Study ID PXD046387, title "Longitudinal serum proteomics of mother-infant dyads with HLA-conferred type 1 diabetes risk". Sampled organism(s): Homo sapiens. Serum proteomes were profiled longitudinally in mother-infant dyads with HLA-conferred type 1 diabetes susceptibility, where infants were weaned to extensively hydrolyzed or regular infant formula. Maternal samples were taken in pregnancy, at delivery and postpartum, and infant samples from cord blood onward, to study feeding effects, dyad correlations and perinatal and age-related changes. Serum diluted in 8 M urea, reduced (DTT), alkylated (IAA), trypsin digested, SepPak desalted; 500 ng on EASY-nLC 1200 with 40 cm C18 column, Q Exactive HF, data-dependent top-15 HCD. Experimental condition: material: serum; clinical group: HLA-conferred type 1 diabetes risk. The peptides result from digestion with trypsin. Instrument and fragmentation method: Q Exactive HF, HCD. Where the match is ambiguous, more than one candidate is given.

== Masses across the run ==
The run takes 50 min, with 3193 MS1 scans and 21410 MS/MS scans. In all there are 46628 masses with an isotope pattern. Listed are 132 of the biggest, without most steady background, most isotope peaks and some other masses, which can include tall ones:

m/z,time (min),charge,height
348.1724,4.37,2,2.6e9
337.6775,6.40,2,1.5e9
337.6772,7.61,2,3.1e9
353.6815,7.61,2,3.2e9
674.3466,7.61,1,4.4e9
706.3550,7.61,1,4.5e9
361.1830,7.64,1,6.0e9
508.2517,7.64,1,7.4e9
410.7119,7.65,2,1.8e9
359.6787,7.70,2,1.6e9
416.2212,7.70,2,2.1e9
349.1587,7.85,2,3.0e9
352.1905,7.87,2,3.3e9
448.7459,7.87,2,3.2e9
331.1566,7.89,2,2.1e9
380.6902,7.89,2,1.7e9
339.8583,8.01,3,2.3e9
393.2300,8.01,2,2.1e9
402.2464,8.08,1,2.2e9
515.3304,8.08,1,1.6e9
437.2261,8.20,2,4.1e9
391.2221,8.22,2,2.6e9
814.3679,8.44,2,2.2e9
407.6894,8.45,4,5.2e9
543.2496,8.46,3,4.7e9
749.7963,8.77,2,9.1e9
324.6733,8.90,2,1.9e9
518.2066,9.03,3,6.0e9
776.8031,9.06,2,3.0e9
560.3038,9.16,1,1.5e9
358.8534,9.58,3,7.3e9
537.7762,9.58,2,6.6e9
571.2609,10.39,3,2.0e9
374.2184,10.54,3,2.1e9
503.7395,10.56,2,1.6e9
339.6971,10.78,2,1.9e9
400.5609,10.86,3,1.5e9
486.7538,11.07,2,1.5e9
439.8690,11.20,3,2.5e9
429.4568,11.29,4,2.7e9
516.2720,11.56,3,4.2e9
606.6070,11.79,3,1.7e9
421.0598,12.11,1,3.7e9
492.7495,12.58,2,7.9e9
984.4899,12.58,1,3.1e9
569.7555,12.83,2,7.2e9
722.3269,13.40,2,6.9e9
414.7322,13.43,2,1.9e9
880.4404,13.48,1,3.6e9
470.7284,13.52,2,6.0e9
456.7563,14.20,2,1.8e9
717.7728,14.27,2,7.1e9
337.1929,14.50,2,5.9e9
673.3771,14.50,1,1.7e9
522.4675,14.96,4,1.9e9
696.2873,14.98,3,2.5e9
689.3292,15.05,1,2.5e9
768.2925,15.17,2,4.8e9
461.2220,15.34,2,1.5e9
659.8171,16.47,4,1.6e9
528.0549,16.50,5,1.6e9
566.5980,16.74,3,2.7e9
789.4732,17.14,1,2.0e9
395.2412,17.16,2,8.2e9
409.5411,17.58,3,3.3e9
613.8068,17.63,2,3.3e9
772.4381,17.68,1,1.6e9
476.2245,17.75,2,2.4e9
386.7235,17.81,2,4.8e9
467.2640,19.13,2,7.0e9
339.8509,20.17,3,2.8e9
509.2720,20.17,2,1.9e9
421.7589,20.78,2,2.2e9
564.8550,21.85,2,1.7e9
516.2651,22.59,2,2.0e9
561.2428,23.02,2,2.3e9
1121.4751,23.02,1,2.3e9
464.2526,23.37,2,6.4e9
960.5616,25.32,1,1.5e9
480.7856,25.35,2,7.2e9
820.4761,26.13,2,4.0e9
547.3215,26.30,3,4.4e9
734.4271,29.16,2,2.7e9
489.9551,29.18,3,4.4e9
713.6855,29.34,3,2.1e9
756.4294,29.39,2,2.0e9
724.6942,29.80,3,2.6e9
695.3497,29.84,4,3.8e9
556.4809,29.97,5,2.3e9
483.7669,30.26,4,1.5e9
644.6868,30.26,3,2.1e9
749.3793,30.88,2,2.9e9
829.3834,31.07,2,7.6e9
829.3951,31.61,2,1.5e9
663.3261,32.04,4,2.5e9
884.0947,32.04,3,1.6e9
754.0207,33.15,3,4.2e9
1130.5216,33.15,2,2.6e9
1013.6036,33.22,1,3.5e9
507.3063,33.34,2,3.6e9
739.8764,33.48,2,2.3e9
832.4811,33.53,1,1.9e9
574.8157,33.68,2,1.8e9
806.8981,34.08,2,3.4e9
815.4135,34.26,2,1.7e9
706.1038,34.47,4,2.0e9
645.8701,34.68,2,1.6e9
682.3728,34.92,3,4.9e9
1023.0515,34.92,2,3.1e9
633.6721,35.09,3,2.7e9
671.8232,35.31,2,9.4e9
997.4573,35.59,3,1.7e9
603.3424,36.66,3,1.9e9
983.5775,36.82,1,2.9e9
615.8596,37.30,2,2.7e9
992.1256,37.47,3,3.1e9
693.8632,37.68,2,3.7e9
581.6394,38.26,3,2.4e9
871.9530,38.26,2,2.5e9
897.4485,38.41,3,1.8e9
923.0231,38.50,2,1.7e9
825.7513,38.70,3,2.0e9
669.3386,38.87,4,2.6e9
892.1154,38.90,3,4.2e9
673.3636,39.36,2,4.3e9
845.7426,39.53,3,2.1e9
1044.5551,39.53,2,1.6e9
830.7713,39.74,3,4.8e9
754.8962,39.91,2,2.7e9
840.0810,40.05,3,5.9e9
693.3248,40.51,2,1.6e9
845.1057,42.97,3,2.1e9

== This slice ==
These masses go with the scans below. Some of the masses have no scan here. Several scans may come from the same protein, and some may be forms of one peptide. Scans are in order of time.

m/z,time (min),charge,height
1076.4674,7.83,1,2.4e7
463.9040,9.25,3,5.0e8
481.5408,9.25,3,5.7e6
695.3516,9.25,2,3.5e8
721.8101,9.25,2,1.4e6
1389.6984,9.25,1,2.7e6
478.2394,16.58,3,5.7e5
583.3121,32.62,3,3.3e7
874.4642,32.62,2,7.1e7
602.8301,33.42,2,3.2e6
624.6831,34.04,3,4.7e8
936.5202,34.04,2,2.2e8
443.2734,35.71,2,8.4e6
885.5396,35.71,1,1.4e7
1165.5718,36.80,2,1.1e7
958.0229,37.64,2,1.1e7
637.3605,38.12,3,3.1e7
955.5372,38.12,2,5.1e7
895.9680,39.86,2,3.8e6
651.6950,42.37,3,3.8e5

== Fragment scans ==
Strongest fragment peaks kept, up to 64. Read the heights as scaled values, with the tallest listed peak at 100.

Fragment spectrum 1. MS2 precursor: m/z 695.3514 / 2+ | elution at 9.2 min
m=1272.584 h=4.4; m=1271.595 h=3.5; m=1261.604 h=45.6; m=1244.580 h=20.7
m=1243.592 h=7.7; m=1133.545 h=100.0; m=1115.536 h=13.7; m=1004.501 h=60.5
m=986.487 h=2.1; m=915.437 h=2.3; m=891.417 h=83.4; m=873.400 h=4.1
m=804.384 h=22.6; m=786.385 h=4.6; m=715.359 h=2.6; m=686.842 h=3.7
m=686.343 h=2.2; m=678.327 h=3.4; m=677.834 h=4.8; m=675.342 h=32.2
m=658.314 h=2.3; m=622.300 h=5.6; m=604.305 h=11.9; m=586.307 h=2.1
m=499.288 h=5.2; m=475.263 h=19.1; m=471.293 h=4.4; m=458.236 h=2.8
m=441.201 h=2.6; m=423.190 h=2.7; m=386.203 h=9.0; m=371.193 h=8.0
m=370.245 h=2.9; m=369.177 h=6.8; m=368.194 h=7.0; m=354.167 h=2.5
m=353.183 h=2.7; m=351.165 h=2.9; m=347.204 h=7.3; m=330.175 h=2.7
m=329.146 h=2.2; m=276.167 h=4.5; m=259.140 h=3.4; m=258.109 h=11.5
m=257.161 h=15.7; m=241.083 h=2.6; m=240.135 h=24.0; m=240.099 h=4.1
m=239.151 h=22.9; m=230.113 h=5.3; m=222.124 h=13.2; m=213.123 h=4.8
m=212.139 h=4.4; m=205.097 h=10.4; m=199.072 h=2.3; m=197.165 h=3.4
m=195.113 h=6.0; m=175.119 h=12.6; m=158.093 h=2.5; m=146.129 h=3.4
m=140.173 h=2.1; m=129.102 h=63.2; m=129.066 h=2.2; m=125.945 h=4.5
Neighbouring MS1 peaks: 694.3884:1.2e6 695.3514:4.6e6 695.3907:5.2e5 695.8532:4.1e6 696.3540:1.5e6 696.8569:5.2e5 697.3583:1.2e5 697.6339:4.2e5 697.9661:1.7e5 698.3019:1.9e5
Putative IDs: {"KQELSEAEQATR": 0.99}
From: Complement C3 (C3, P01024)
Peak assignments:
| m/z | ion |
|---|---|
| 1133.55 | y(10) |
| 891.42 | y(8) |
| 1004.50 | y(9) |
| 1261.60 | y(11) |
| 675.34 | y(6) |
| 240.14 | b(2)-NH3 |
| 239.15 | b(2)-H2O |
| 804.38 | y(7) |
| 1244.58 | y(11)-NH3 |
| 475.26 | y(4) |
| 257.16 | b(2) |
| 1115.54 | y(10)-H2O |
| 175.12 | y(1) |
| 604.31 | y(5) |
| 258.11 | int(QE) |
| 386.20 | b(3) |
| 371.19 | int(QEL) |
| 1243.59 | y(11)-H2O |
| 347.20 | y(3) |
| 368.19 | b(3)-H2O |
| 369.18 | b(3)-NH3 |
| 622.30 | y(11)-H2O^2 |
| 230.11 | int(QE-CO) |
| 499.29 | b(4) |
| 276.17 | y(2) |
| 471.29 | a(4) |
| 240.10 | int(QE-H2O) |
| 873.40 | y(8)-H2O |
| 686.84 | precursor-NH3^2 |
| 259.14 | y(2)-NH3 |
| 458.24 | y(4)-NH3 |
| 330.18 | y(3)-NH3 |
| 353.18 | int(QEL-H2O) |
| 715.36 | b(6) |
| 158.09 | y(1)-NH3 |
| 915.44 | b(8) |
| 658.31 | y(6)-NH3 |
| 329.15 | int(AEQ) |
| 686.34 | precursor-H2O^2 |
| 986.49 | y(9)-H2O |

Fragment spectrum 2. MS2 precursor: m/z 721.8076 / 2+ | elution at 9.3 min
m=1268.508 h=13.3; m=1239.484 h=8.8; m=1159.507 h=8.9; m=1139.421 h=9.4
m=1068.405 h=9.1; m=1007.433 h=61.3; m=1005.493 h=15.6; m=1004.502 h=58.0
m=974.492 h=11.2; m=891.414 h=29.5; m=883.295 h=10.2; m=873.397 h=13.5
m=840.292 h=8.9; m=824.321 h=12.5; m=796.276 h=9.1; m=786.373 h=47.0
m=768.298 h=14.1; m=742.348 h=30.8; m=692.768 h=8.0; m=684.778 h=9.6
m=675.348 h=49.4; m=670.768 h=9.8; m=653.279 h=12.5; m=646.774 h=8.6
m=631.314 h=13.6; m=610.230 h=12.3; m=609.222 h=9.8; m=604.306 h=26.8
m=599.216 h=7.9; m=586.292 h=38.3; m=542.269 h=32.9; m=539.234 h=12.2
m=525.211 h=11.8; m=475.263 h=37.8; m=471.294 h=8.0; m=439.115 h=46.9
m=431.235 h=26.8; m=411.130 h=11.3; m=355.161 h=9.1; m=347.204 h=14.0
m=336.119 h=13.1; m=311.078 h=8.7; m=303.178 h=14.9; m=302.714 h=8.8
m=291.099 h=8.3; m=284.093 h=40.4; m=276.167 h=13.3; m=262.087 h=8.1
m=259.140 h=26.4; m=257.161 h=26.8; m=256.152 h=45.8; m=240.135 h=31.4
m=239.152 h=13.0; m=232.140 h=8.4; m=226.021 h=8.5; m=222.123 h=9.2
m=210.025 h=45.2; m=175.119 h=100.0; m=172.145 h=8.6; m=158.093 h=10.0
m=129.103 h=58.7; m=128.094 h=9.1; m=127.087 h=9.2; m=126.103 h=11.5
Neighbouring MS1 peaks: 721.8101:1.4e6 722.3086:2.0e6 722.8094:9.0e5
Against scan 1, the neutral mass is about 52.91 Da heavier. Recurring here: scan 1's y(1), y(2), y(3), y(4), y(5), y(6), y(8) and y(9). Moved by the same mass: that scan's b(3) to 439.12.
Putative IDs: {"KQELSEAEQATR + an iron(III) ion in place of three protons (+52.911 Da) (site open)": 0.90}
From: Complement C3 (C3, P01024)
Peak assignments:
| m/z | ion |
|---|---|
| 175.12 | y(1) |
| 1004.50 | y(9) |
| 675.35 | y(6) |
| 786.37 | y(7)-H2O |
| 439.12 | b(3) |
| 586.29 | y(5)-H2O |
| 475.26 | y(4) |
| 240.14 | b(2)-NH3 |
| 891.41 | y(8) |
| 604.31 | y(5) |
| 257.16 | b(2) |
| 259.14 | y(2)-NH3 |
| 347.20 | y(3) |
| 1268.51 | b(11) |
| 276.17 | y(2) |
| 239.15 | b(2)-H2O |
| 158.09 | y(1)-NH3 |

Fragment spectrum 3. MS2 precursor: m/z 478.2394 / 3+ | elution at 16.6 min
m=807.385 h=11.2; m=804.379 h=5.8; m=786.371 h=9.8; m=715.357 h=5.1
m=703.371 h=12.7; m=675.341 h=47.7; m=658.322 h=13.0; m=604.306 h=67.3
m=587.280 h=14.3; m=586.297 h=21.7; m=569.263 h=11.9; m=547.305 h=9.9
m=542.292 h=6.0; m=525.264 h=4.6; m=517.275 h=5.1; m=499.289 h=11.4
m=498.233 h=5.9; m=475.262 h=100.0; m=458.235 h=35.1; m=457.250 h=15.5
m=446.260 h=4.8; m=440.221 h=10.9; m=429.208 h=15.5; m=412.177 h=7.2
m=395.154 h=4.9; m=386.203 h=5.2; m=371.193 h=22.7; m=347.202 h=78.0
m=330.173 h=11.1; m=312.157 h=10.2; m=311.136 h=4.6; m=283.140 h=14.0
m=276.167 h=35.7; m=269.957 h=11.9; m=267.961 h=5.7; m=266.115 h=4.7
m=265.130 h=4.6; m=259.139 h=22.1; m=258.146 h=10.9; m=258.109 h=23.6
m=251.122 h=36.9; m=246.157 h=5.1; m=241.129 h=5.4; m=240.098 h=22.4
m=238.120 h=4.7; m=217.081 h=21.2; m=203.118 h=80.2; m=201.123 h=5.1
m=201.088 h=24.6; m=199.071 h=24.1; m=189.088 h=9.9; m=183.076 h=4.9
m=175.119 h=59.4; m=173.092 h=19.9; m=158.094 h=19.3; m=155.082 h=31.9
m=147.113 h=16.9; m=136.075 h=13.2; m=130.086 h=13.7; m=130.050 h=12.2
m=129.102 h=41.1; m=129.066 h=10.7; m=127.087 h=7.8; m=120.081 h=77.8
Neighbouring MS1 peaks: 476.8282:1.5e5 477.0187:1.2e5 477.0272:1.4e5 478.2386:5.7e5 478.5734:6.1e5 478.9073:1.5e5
Compared with scan 1, this peptide measures about 43.01 Da heavier. Recurring here: scan 1's y(1), y(2), y(3), y(4), y(5), y(6) and y(7). Moved by the same mass: scan 1's b(3) to 429.21, b(4) to 542.29.
Putative IDs: {"[Carbamyl]-KQELSEAEQATR": 0.85, "anything else": 0.15}
From: Complement C3 (C3, P01024)
Peak assignments:
| m/z | ion |
|---|---|
| 475.26 | y(4) |
| 347.20 | y(3) |
| 604.31 | y(5) |
| 175.12 | y(1) |
| 675.34 | y(6) |
| 276.17 | y(2) |
| 458.24 | y(4)-NH3 |
| 155.08 | int(AT-H2O) |
| 201.09 | int(EA) |
| 199.07 | int(SE-H2O) |
| 258.11 | int(QE) |
| 371.19 | int(QEL) |
| 240.10 | int(QE-H2O) |
| 259.14 | y(2)-NH3 |
| 586.30 | y(5)-H2O |
| 217.08 | int(SE) |
| 173.09 | int(AT) |
| 158.09 | y(1)-NH3 |
| 429.21 | b(3) |
| 457.25 | y(4)-H2O |
| 587.28 | y(5)-NH3 |
| 283.14 | b(2)-NH3 |
| 658.32 | y(6)-NH3 |
| 330.17 | y(3)-NH3 |
| 189.09 | int(SE-CO) |
| 786.37 | y(7)-H2O |
| 412.18 | b(3)-NH3 |
| 542.29 | b(4) |
| 804.38 | y(7) |
| 201.12 | int(LS) |
| 183.08 | int(EA-H2O) |
| 525.26 | b(4)-NH3 |

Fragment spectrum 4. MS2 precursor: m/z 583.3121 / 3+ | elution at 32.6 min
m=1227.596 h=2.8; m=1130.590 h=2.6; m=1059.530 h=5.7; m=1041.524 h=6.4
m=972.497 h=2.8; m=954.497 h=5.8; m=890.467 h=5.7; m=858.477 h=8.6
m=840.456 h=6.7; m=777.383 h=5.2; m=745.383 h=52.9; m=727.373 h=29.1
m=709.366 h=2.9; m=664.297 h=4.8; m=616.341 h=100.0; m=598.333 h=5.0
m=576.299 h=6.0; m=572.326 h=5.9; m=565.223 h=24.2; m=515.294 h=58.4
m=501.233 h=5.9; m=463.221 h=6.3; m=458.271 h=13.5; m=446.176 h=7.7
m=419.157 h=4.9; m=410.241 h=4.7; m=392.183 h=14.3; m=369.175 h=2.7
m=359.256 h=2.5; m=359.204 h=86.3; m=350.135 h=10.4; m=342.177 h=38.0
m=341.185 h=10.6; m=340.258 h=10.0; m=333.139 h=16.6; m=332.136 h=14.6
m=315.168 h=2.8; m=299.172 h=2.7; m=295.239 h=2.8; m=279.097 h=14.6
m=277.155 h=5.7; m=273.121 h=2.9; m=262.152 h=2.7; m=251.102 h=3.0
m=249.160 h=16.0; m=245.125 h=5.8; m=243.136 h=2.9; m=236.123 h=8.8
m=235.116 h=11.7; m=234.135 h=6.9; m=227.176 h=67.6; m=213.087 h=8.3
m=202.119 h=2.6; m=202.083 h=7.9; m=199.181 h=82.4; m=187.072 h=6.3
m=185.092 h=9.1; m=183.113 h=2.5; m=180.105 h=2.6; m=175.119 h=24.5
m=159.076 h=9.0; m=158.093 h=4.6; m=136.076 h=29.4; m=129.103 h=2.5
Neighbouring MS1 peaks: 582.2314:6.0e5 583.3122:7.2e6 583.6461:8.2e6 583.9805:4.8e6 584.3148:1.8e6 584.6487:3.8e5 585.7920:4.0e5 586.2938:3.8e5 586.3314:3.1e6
Putative IDs: {"LLIYDASNLETGVPSR": 0.99}
From: Immunoglobulin kappa variable 1-33 (IGKV1-33, P01594)
Peak assignments:
| m/z | ion |
|---|---|
| 616.34 | y(6) |
| 359.20 | y(3) |
| 199.18 | a(2) |
| 227.18 | b(2) |
| 515.29 | y(5) |
| 745.38 | y(7) |
| 342.18 | y(3)-NH3 |
| 136.08 | Y immonium |
| 727.37 | y(7)-H2O |
| 175.12 | y(1) |
| 249.16 | int(IY-CO) |
| 279.10 | int(YD) |
| 392.18 | int(IYD) |
| 458.27 | y(4) |
| 341.19 | int(GVPS) |
| 350.14 | int(YDA) |
| 340.26 | b(3) |
| 185.09 | int(PS) |
| 159.08 | int(AS) |
| 858.48 | y(8) |
| 202.08 | int(SN) |
| 840.46 | y(8)-H2O |
| 1041.52 | y(10)-H2O |
| 187.07 | int(DA) |
| 463.22 | int(IYDA) |
| 954.50 | y(9)-H2O |
| 245.13 | y(2)-NH3 |
| 277.16 | int(IY) |
| 890.47 | b(8) |
| 1059.53 | y(10) |
| 598.33 | y(6)-H2O |
| 158.09 | y(1)-NH3 |
| 251.10 | int(YD-CO) |
| 243.14 | int(LE) |
| 273.12 | int(ASN) |
| 1227.60 | y(12)-H2O |
| 315.17 | int(SNL) |
| 972.50 | y(9) |
| 262.15 | y(2) |
| 180.11 | y(3)^2 |
| 1130.59 | y(11) |

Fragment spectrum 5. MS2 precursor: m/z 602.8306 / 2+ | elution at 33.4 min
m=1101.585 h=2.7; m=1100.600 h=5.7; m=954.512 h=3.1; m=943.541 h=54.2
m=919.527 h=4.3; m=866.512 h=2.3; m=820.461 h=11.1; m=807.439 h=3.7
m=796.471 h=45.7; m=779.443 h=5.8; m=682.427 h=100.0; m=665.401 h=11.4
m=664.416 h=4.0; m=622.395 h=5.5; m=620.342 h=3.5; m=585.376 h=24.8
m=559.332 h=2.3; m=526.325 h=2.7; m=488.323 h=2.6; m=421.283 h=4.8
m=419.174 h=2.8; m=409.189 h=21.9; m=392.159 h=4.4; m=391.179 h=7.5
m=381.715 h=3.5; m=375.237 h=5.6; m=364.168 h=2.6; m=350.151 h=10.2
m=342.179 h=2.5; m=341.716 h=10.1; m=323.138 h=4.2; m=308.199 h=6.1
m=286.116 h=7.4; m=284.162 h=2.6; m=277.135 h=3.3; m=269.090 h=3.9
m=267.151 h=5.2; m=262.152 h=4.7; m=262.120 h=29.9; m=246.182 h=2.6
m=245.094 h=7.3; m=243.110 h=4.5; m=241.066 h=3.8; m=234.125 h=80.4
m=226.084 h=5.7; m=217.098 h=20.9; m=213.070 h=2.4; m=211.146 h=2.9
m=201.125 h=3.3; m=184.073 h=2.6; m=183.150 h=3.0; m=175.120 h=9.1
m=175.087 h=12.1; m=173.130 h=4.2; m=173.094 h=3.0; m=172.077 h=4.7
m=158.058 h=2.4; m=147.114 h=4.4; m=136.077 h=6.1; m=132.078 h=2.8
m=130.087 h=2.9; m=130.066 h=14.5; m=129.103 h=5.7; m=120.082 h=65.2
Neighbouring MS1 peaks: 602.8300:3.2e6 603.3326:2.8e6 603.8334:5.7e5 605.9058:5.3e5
Putative IDs: {"NFFNPPIISR": 0.90}
From: Coagulation factor V (F5, P12259)
Peak assignments:
| m/z | ion |
|---|---|
| 682.43 | y(6) |
| 234.13 | a(2) |
| 120.08 | F immonium |
| 943.54 | y(8) |
| 796.47 | y(7) |
| 262.12 | b(2) |
| 585.38 | y(5) |
| 409.19 | b(3) |
| 665.40 | y(6)-NH3 |
| 341.72 | y(6)^2 |
| 175.12 | y(1) |
| 391.18 | b(3)-H2O |
| 245.09 | b(2)-NH3 |
| 308.20 | int(PPI) |
| 779.44 | y(7)-NH3 |
| 375.24 | y(3) |
| 421.28 | int(PPII) |
| 262.15 | y(2) |
| 392.16 | b(3)-NH3 |
| 173.13 | int(IS-CO) |
| 664.42 | y(6)-H2O |
| 201.13 | int(IS) |
| 183.15 | int(PI-CO) |
| 211.15 | int(PI) |
| 488.32 | y(4) |

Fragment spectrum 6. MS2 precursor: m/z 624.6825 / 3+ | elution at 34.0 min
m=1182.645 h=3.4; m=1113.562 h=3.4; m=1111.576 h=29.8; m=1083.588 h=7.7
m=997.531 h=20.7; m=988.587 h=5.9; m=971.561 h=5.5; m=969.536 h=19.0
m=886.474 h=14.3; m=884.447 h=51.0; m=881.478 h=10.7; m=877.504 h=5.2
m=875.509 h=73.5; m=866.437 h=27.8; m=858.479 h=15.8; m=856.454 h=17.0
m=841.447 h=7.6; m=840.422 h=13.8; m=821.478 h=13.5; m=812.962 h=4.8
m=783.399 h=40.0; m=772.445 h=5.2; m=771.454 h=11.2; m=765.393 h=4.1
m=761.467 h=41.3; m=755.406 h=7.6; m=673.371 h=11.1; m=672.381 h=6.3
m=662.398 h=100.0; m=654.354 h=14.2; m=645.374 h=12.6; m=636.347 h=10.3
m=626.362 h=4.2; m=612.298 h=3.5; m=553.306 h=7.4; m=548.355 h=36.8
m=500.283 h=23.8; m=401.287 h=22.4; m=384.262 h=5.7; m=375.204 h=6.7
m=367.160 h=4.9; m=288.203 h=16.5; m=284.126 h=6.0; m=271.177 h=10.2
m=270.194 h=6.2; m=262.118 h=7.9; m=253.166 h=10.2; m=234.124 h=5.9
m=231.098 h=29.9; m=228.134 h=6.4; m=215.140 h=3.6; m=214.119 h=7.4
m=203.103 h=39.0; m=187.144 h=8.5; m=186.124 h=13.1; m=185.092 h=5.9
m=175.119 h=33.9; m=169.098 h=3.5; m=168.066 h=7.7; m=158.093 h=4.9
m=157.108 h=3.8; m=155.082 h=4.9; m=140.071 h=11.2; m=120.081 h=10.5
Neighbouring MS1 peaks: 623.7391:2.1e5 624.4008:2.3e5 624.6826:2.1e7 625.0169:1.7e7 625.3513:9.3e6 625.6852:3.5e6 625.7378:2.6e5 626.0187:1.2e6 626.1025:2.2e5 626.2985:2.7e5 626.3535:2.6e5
Putative IDs: {"TELRPGETLNVNFLLR": 0.99}
From: Complement C3 (C3, P01024)
Peak assignments:
| m/z | ion |
|---|---|
| 662.40 | y(5) |
| 875.51 | y(7) |
| 884.45 | b(8) |
| 761.47 | y(6) |
| 783.40 | b(7) |
| 203.10 | a(2) |
| 548.36 | y(4) |
| 175.12 | y(1) |
| 231.10 | b(2) |
| 1111.58 | b(10) |
| 866.44 | b(8)-H2O |
| 500.28 | b(4) |
| 401.29 | y(3) |
| 997.53 | b(9) |
| 969.54 | a(9) |
| 856.45 | a(8) |
| 288.20 | y(2) |
| 858.48 | y(7)-NH3 |
| 654.35 | b(6) |
| 821.48 | y(14)^2 |
| 186.12 | int(NV-CO) |
| 645.37 | y(5)-NH3 |
| 120.08 | F immonium |
| 636.35 | b(6)-H2O |
| 271.18 | y(2)-NH3 |
| 187.14 | int(TL-CO) |
| 262.12 | int(NF) |
| 755.41 | a(7) |
| 214.12 | int(NV) |
| 375.20 | int(NFL) |
| 228.13 | int(LN) |
| 270.19 | y(2)-H2O |
| 284.13 | int(PGE) |
| 234.12 | int(NF-CO) |
| 988.59 | y(8) |
| 384.26 | y(3)-NH3 |
| 971.56 | y(8)-NH3 |
| 155.08 | int(PG) |
| 158.09 | y(1)-NH3 |
| 812.96 | y(14)-NH3^2 |
| 626.36 | a(6) |
| 765.39 | b(7)-H2O |
| 157.11 | y(1)-H2O |
| 215.14 | int(TL) |
| 612.30 | int(PGETLN) |

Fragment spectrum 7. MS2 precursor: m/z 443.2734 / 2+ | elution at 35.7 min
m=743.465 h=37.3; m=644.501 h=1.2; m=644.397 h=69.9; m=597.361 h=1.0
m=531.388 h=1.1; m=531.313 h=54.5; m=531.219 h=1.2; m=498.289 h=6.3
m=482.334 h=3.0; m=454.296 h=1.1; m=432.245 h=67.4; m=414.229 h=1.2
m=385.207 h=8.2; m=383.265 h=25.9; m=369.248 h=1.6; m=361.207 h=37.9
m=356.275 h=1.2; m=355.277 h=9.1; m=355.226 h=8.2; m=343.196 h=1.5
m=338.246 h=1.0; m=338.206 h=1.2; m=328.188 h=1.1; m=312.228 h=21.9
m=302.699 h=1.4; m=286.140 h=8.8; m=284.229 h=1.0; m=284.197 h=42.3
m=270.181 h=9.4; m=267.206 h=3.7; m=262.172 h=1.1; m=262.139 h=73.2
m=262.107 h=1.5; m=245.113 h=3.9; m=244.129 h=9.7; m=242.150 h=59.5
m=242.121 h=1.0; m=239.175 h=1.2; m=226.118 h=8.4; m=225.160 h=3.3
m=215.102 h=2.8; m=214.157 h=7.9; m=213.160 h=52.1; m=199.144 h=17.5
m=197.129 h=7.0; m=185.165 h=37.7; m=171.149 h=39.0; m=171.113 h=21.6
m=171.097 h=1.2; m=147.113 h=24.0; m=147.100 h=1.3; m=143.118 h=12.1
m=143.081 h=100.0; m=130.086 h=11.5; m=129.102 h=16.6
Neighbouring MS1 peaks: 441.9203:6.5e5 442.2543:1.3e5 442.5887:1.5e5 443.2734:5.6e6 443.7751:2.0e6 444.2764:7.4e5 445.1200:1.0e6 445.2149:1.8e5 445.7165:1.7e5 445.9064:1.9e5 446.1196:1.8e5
Putative IDs: {"[Carbamyl]-VVLVAVDK": 0.85, "anything else": 0.15}
From: Complement C3 (C3, P01024)
Peak assignments:
| m/z | ion |
|---|---|
| 143.08 | b(1) |
| 262.14 | y(2) |
| 644.40 | y(6) |
| 432.25 | y(4) |
| 242.15 | b(2) |
| 531.31 | y(5) |
| 213.16 | int(VL) |
| 284.20 | int(LVA) |
| 361.21 | y(3) |
| 185.17 | int(VL-CO) |
| 743.47 | y(7) |
| 383.27 | int(VLVA) |
| 147.11 | y(1) |
| 312.23 | int(VLV) |
| 171.11 | int(VA) |
| 129.10 | y(1)-H2O |
| 143.12 | int(VA-CO) |
| 130.09 | y(1)-NH3 |
| 244.13 | y(2)-H2O |
| 270.18 | int(VAV) |
| 286.14 | int(AVD) |
| 385.21 | int(VAVD) |
| 214.16 | a(2) |
| 245.11 | y(2)-NH3 |
| 215.10 | int(VD) |
| 343.20 | y(3)-H2O |

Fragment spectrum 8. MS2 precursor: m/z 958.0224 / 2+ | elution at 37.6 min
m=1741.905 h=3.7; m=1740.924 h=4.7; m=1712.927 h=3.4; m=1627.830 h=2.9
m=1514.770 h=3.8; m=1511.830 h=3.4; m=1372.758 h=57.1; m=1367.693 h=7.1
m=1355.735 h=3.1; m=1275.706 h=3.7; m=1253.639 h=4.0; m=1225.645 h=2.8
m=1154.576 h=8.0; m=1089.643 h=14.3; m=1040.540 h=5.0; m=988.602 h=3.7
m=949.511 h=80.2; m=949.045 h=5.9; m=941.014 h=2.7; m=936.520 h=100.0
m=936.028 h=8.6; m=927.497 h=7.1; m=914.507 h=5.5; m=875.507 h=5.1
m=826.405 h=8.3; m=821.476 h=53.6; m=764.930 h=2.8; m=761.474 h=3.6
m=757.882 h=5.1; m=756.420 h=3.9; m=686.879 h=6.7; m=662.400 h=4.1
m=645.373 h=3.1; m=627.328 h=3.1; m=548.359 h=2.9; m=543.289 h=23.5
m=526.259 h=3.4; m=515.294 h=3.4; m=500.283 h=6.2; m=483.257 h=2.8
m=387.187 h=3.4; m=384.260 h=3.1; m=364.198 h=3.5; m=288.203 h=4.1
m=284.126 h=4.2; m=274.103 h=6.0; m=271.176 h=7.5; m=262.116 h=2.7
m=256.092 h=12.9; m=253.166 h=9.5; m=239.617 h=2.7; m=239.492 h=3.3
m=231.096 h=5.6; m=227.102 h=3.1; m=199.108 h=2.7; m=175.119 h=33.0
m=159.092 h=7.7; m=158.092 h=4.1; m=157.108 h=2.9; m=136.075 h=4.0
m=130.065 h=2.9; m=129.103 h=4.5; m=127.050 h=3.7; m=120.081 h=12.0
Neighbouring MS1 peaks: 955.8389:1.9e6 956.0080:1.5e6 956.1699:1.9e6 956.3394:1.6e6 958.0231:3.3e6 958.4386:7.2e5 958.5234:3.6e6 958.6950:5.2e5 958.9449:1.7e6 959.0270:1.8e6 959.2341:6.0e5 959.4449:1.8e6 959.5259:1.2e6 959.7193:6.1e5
Compared with scan 6, the neutral mass is about 43.00 Da heavier. The peaks in common include scan 6's y(1), y(2), y(4), y(5), y(6), y(7), y(8) and y(14)^2. Moved by the same mass: scan 6's b(2) to 274.10, b(4) to 543.29, b(7) to 826.41, b(9) to 1040.54, b(10) to 1154.58.
Putative IDs: {"[Carbamyl]-TELRPGETLNVNFLLR": 0.85, "anything else": 0.15}
From: Complement C3 (C3, P01024)
Peak assignments:
| m/z | ion |
|---|---|
| 949.51 | precursor-NH3^2 |
| 1372.76 | y(12) |
| 821.48 | y(14)^2 |
| 175.12 | y(1) |
| 543.29 | b(4) |
| 1089.64 | y(9) |
| 256.09 | b(2)-H2O |
| 120.08 | F immonium |
| 826.41 | b(7) |
| 1154.58 | b(10) |
| 271.18 | y(2)-NH3 |
| 1367.69 | b(12) |
| 686.88 | y(12)^2 |
| 274.10 | b(2) |
| 231.10 | int(ET) |
| 875.51 | y(7) |
| 757.88 | b(13)^2 |
| 1040.54 | b(9) |
| 1740.92 | b(15) |
| 284.13 | int(PGE) |
| 158.09 | y(1)-NH3 |
| 662.40 | y(5) |
| 288.20 | y(2) |
| 1253.64 | b(11) |
| 756.42 | y(13)-NH3^2 |
| 1514.77 | b(13) |
| 1275.71 | y(11) |
| 988.60 | y(8) |
| 761.47 | y(6) |
| 387.19 | b(3) |
| 515.29 | a(4) |
| 1712.93 | a(15) |
| 526.26 | b(4)-NH3 |
| 1511.83 | y(13)-NH3 |
| 627.33 | b(11)^2 |
| 645.37 | y(5)-NH3 |
| 384.26 | y(3)-NH3 |
| 1355.74 | y(12)-NH3 |
| 157.11 | y(1)-H2O |
| 548.36 | y(4) |
| 1627.83 | b(14) |
| 764.93 | y(13)^2 |
| 262.12 | int(NF) |

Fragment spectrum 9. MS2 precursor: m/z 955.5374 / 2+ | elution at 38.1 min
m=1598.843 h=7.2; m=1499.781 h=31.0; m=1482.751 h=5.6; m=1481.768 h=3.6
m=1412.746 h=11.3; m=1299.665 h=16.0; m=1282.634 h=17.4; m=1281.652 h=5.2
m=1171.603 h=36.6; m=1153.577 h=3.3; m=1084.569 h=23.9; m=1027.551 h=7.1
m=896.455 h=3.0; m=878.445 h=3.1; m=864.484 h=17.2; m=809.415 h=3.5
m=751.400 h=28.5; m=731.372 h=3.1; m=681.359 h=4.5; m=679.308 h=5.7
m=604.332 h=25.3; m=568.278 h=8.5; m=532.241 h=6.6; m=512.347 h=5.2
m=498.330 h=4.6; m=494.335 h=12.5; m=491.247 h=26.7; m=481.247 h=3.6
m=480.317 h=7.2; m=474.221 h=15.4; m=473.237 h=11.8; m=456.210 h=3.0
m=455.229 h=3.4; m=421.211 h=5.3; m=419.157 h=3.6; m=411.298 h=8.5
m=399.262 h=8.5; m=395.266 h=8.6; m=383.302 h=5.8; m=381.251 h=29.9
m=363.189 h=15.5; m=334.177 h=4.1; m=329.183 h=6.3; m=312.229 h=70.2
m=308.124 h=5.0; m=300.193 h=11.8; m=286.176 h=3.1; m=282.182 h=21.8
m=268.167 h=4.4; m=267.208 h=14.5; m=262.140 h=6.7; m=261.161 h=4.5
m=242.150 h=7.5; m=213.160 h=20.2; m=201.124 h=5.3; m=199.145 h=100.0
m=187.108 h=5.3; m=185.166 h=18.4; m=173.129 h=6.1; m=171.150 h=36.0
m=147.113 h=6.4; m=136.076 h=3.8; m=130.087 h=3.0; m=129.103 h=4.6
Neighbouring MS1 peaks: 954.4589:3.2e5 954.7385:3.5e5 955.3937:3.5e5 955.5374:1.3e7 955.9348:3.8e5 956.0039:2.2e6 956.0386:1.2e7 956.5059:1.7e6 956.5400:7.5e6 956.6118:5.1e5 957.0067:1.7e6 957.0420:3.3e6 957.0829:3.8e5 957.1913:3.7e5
Putative IDs: {"VVLVSLQSGYLFIQTDK": 0.99}
From: Complement C3 (C3, P01024)
Peak assignments:
| m/z | ion |
|---|---|
| 199.15 | b(2) |
| 312.23 | b(3) |
| 1171.60 | y(10) |
| 171.15 | a(2) |
| 1499.78 | y(13) |
| 751.40 | y(6) |
| 491.25 | y(4) |
| 604.33 | y(5) |
| 1084.57 | y(9) |
| 282.18 | int(LVS-H2O) |
| 213.16 | int(VL) |
| 185.17 | int(VL-CO) |
| 1282.63 | y(11)-NH3 |
| 864.48 | y(7) |
| 1299.67 | y(11) |
| 363.19 | y(3) |
| 474.22 | y(4)-NH3 |
| 300.19 | int(LVS) |
| 473.24 | y(4)-H2O |
| 1412.75 | y(12) |
| 411.30 | b(4) |
| 399.26 | int(VLVS) |
| 242.15 | int(LQ) |
| 480.32 | b(5)-H2O |
| 1598.84 | y(14) |
| 1027.55 | y(8) |
| 262.14 | y(2) |
| 147.11 | y(1) |
| 329.18 | int(SLQ) |
| 173.13 | int(SL-CO) |
| 383.30 | a(4) |
| 1482.75 | y(13)-NH3 |
| 187.11 | int(VS) |
| 201.12 | int(SL) |
| 421.21 | int(SGYL) |
| 1281.65 | y(11)-H2O |
| 308.12 | int(SGY) |
| 129.10 | y(1)-H2O |
| 498.33 | b(5) |
| 261.16 | int(LF) |
| 334.18 | int(GYL) |
| 136.08 | Y immonium |
| 481.25 | int(GYLF) |
| 1481.77 | y(13)-H2O |
| 130.09 | y(1)-NH3 |

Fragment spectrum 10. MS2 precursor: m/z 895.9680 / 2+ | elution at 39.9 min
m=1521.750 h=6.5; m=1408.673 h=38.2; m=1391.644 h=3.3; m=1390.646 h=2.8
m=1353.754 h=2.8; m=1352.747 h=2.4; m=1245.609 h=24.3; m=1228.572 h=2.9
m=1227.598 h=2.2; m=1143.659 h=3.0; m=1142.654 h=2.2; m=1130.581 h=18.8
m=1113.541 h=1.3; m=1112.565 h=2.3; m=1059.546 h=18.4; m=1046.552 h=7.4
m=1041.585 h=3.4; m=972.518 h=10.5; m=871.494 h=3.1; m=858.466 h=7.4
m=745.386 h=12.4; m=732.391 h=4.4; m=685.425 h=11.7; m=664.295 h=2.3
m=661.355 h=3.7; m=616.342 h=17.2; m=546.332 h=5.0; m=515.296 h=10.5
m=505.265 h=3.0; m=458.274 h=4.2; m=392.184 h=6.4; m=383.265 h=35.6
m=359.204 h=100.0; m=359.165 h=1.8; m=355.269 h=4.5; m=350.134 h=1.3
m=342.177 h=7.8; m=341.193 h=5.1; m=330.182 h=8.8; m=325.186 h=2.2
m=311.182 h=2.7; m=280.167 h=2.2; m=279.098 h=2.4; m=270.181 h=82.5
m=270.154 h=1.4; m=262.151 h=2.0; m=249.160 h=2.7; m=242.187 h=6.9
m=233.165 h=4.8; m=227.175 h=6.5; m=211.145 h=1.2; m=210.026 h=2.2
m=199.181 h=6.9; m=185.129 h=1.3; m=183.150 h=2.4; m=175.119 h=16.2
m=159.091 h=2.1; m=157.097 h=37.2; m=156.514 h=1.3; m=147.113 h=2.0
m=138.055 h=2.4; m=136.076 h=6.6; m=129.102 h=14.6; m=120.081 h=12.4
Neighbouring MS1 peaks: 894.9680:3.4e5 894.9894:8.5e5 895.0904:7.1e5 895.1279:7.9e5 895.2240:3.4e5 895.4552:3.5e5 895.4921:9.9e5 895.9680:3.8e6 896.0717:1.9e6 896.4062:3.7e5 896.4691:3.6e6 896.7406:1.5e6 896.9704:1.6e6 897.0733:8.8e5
Compared with scan 4, the neutral mass is about 43.01 Da heavier. Shared peaks include scan 4's y(4), y(5), y(6), y(7), y(8), y(9), y(10) and y(11). Moved by the same mass: that scan's b(2) to 270.18, b(3) to 383.27.
Putative IDs: {"[Carbamyl]-LLIYDASNLETGVPSR": 0.90}
From: Immunoglobulin kappa variable 1-33 (IGKV1-33, P01594)
Peak assignments:
| m/z | ion |
|---|---|
| 359.20 | y(3) |
| 270.18 | b(2) |
| 1408.67 | y(13) |
| 157.10 | b(1) |
| 383.27 | b(3) |
| 1245.61 | y(12) |
| 1130.58 | y(11) |
| 1059.55 | y(10) |
| 616.34 | y(6) |
| 175.12 | y(1) |
| 129.10 | a(1) |
| 745.39 | y(7) |
| 515.30 | y(5) |
| 972.52 | y(9) |
| 342.18 | y(3)-NH3 |
| 858.47 | y(8) |
| 1046.55 | b(9) |
| 242.19 | a(2) |
| 199.18 | int(LI-CO) |
| 136.08 | Y immonium |
| 227.18 | int(LI) |
| 1521.75 | y(14) |
| 392.18 | int(IYD) |
| 341.19 | y(3)-H2O |
| 546.33 | b(4) |
| 355.27 | a(3) |
| 732.39 | b(6) |
| 458.27 | y(4) |
| 661.36 | b(5) |
| 1391.64 | y(13)-NH3 |
| 505.27 | int(LIYD) |
| 1228.57 | y(12)-NH3 |
| 279.10 | int(YD) |
| 1112.57 | y(11)-H2O |
| 1227.60 | y(12)-H2O |
| 262.15 | y(2) |
| 350.13 | int(YDA) |

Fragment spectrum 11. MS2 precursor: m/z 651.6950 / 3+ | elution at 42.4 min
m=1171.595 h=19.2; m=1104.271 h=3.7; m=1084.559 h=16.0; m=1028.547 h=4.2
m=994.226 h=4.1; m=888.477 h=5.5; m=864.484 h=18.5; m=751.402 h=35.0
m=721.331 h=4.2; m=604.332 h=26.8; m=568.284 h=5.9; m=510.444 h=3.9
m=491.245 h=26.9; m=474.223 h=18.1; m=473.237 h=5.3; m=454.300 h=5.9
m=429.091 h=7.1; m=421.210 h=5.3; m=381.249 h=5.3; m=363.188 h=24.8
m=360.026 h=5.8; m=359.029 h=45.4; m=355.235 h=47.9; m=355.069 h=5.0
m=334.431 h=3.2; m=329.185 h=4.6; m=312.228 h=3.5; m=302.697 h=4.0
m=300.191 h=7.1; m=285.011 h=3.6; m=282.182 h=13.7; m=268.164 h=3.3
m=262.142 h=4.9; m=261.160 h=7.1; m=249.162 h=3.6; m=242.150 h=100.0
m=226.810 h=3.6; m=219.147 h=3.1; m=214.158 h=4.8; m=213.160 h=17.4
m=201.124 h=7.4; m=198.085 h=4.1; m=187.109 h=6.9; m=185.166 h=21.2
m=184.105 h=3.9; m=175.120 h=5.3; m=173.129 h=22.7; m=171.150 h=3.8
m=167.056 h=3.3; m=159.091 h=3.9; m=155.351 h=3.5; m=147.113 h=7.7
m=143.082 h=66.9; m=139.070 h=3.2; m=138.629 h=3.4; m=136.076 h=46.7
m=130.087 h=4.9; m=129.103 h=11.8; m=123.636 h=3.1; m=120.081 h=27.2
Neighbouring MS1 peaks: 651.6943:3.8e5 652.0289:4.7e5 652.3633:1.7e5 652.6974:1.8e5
Against scan 9, the neutral mass is about 43.00 Da heavier. Shared peaks include scan 9's y(2), y(3), y(4), y(5), y(6), y(7), y(9) and y(10). Shifted by that mass: scan 9's b(2) to 242.15, b(3) to 355.24, b(4) to 454.30.
Putative IDs: {"[Carbamyl]-VVLVSLQSGYLFIQTDK": 0.90}
From: Complement C3 (C3, P01024)
Peak assignments:
| m/z | ion |
|---|---|
| 242.15 | b(2) |
| 143.08 | b(1) |
| 355.24 | b(3) |
| 136.08 | Y immonium |
| 751.40 | y(6) |
| 120.08 | F immonium |
| 491.25 | y(4) |
| 604.33 | y(5) |
| 363.19 | y(3) |
| 173.13 | int(SL-CO) |
| 185.17 | int(VL-CO) |
| 1171.60 | y(10) |
| 864.48 | y(7) |
| 474.22 | y(4)-NH3 |
| 213.16 | int(VL) |
| 1084.56 | y(9) |
| 282.18 | int(LVS-H2O) |
| 129.10 | y(1)-H2O |
| 147.11 | y(1) |
| 201.12 | int(SL) |
| 300.19 | int(LVS) |
| 261.16 | int(LF) |
| 187.11 | int(VS) |
| 454.30 | b(4) |
| 421.21 | int(SGYL) |
| 473.24 | y(4)-H2O |
| 130.09 | y(1)-NH3 |
| 262.14 | y(2) |
| 214.16 | a(2) |
| 329.19 | int(SLQ) |
| 312.23 | int(VLV) |

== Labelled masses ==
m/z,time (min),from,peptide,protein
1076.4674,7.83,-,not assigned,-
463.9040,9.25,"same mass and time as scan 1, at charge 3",KQELSEAEQATR,C3
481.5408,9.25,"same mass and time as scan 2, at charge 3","KQELSEAEQATR, carrying an iron(III) ion in place of three protons (+52.911 Da) at an undetermined site",C3
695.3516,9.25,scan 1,KQELSEAEQATR,C3
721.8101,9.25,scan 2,"KQELSEAEQATR, carrying an iron(III) ion in place of three protons (+52.911 Da) at an undetermined site",C3
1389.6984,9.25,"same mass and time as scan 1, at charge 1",KQELSEAEQATR,C3
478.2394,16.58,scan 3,[Carbamyl]-KQELSEAEQATR,C3
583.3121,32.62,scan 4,LLIYDASNLETGVPSR,IGKV1-33
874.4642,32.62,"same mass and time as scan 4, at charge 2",LLIYDASNLETGVPSR,IGKV1-33
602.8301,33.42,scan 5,NFFNPPIISR,F5
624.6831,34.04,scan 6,TELRPGETLNVNFLLR,C3
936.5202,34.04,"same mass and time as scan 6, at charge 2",TELRPGETLNVNFLLR,C3
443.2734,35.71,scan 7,[Carbamyl]-VVLVAVDK,C3
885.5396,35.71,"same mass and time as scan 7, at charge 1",[Carbamyl]-VVLVAVDK,C3
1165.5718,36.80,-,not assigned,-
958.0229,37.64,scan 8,[Carbamyl]-TELRPGETLNVNFLLR,C3
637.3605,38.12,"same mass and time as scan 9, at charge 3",VVLVSLQSGYLFIQTDK,C3
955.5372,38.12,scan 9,VVLVSLQSGYLFIQTDK,C3
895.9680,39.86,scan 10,[Carbamyl]-LLIYDASNLETGVPSR,IGKV1-33
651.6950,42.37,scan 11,[Carbamyl]-VVLVSLQSGYLFIQTDK,C3

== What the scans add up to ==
- Scans 1, 2, 3, 6, 7, 8, 9 and 11: 4 peptides of Complement C3 (C3, P01024). These scans cover residues 120-136, 428-439, 463-478 and 593-600 of its 1663 residues.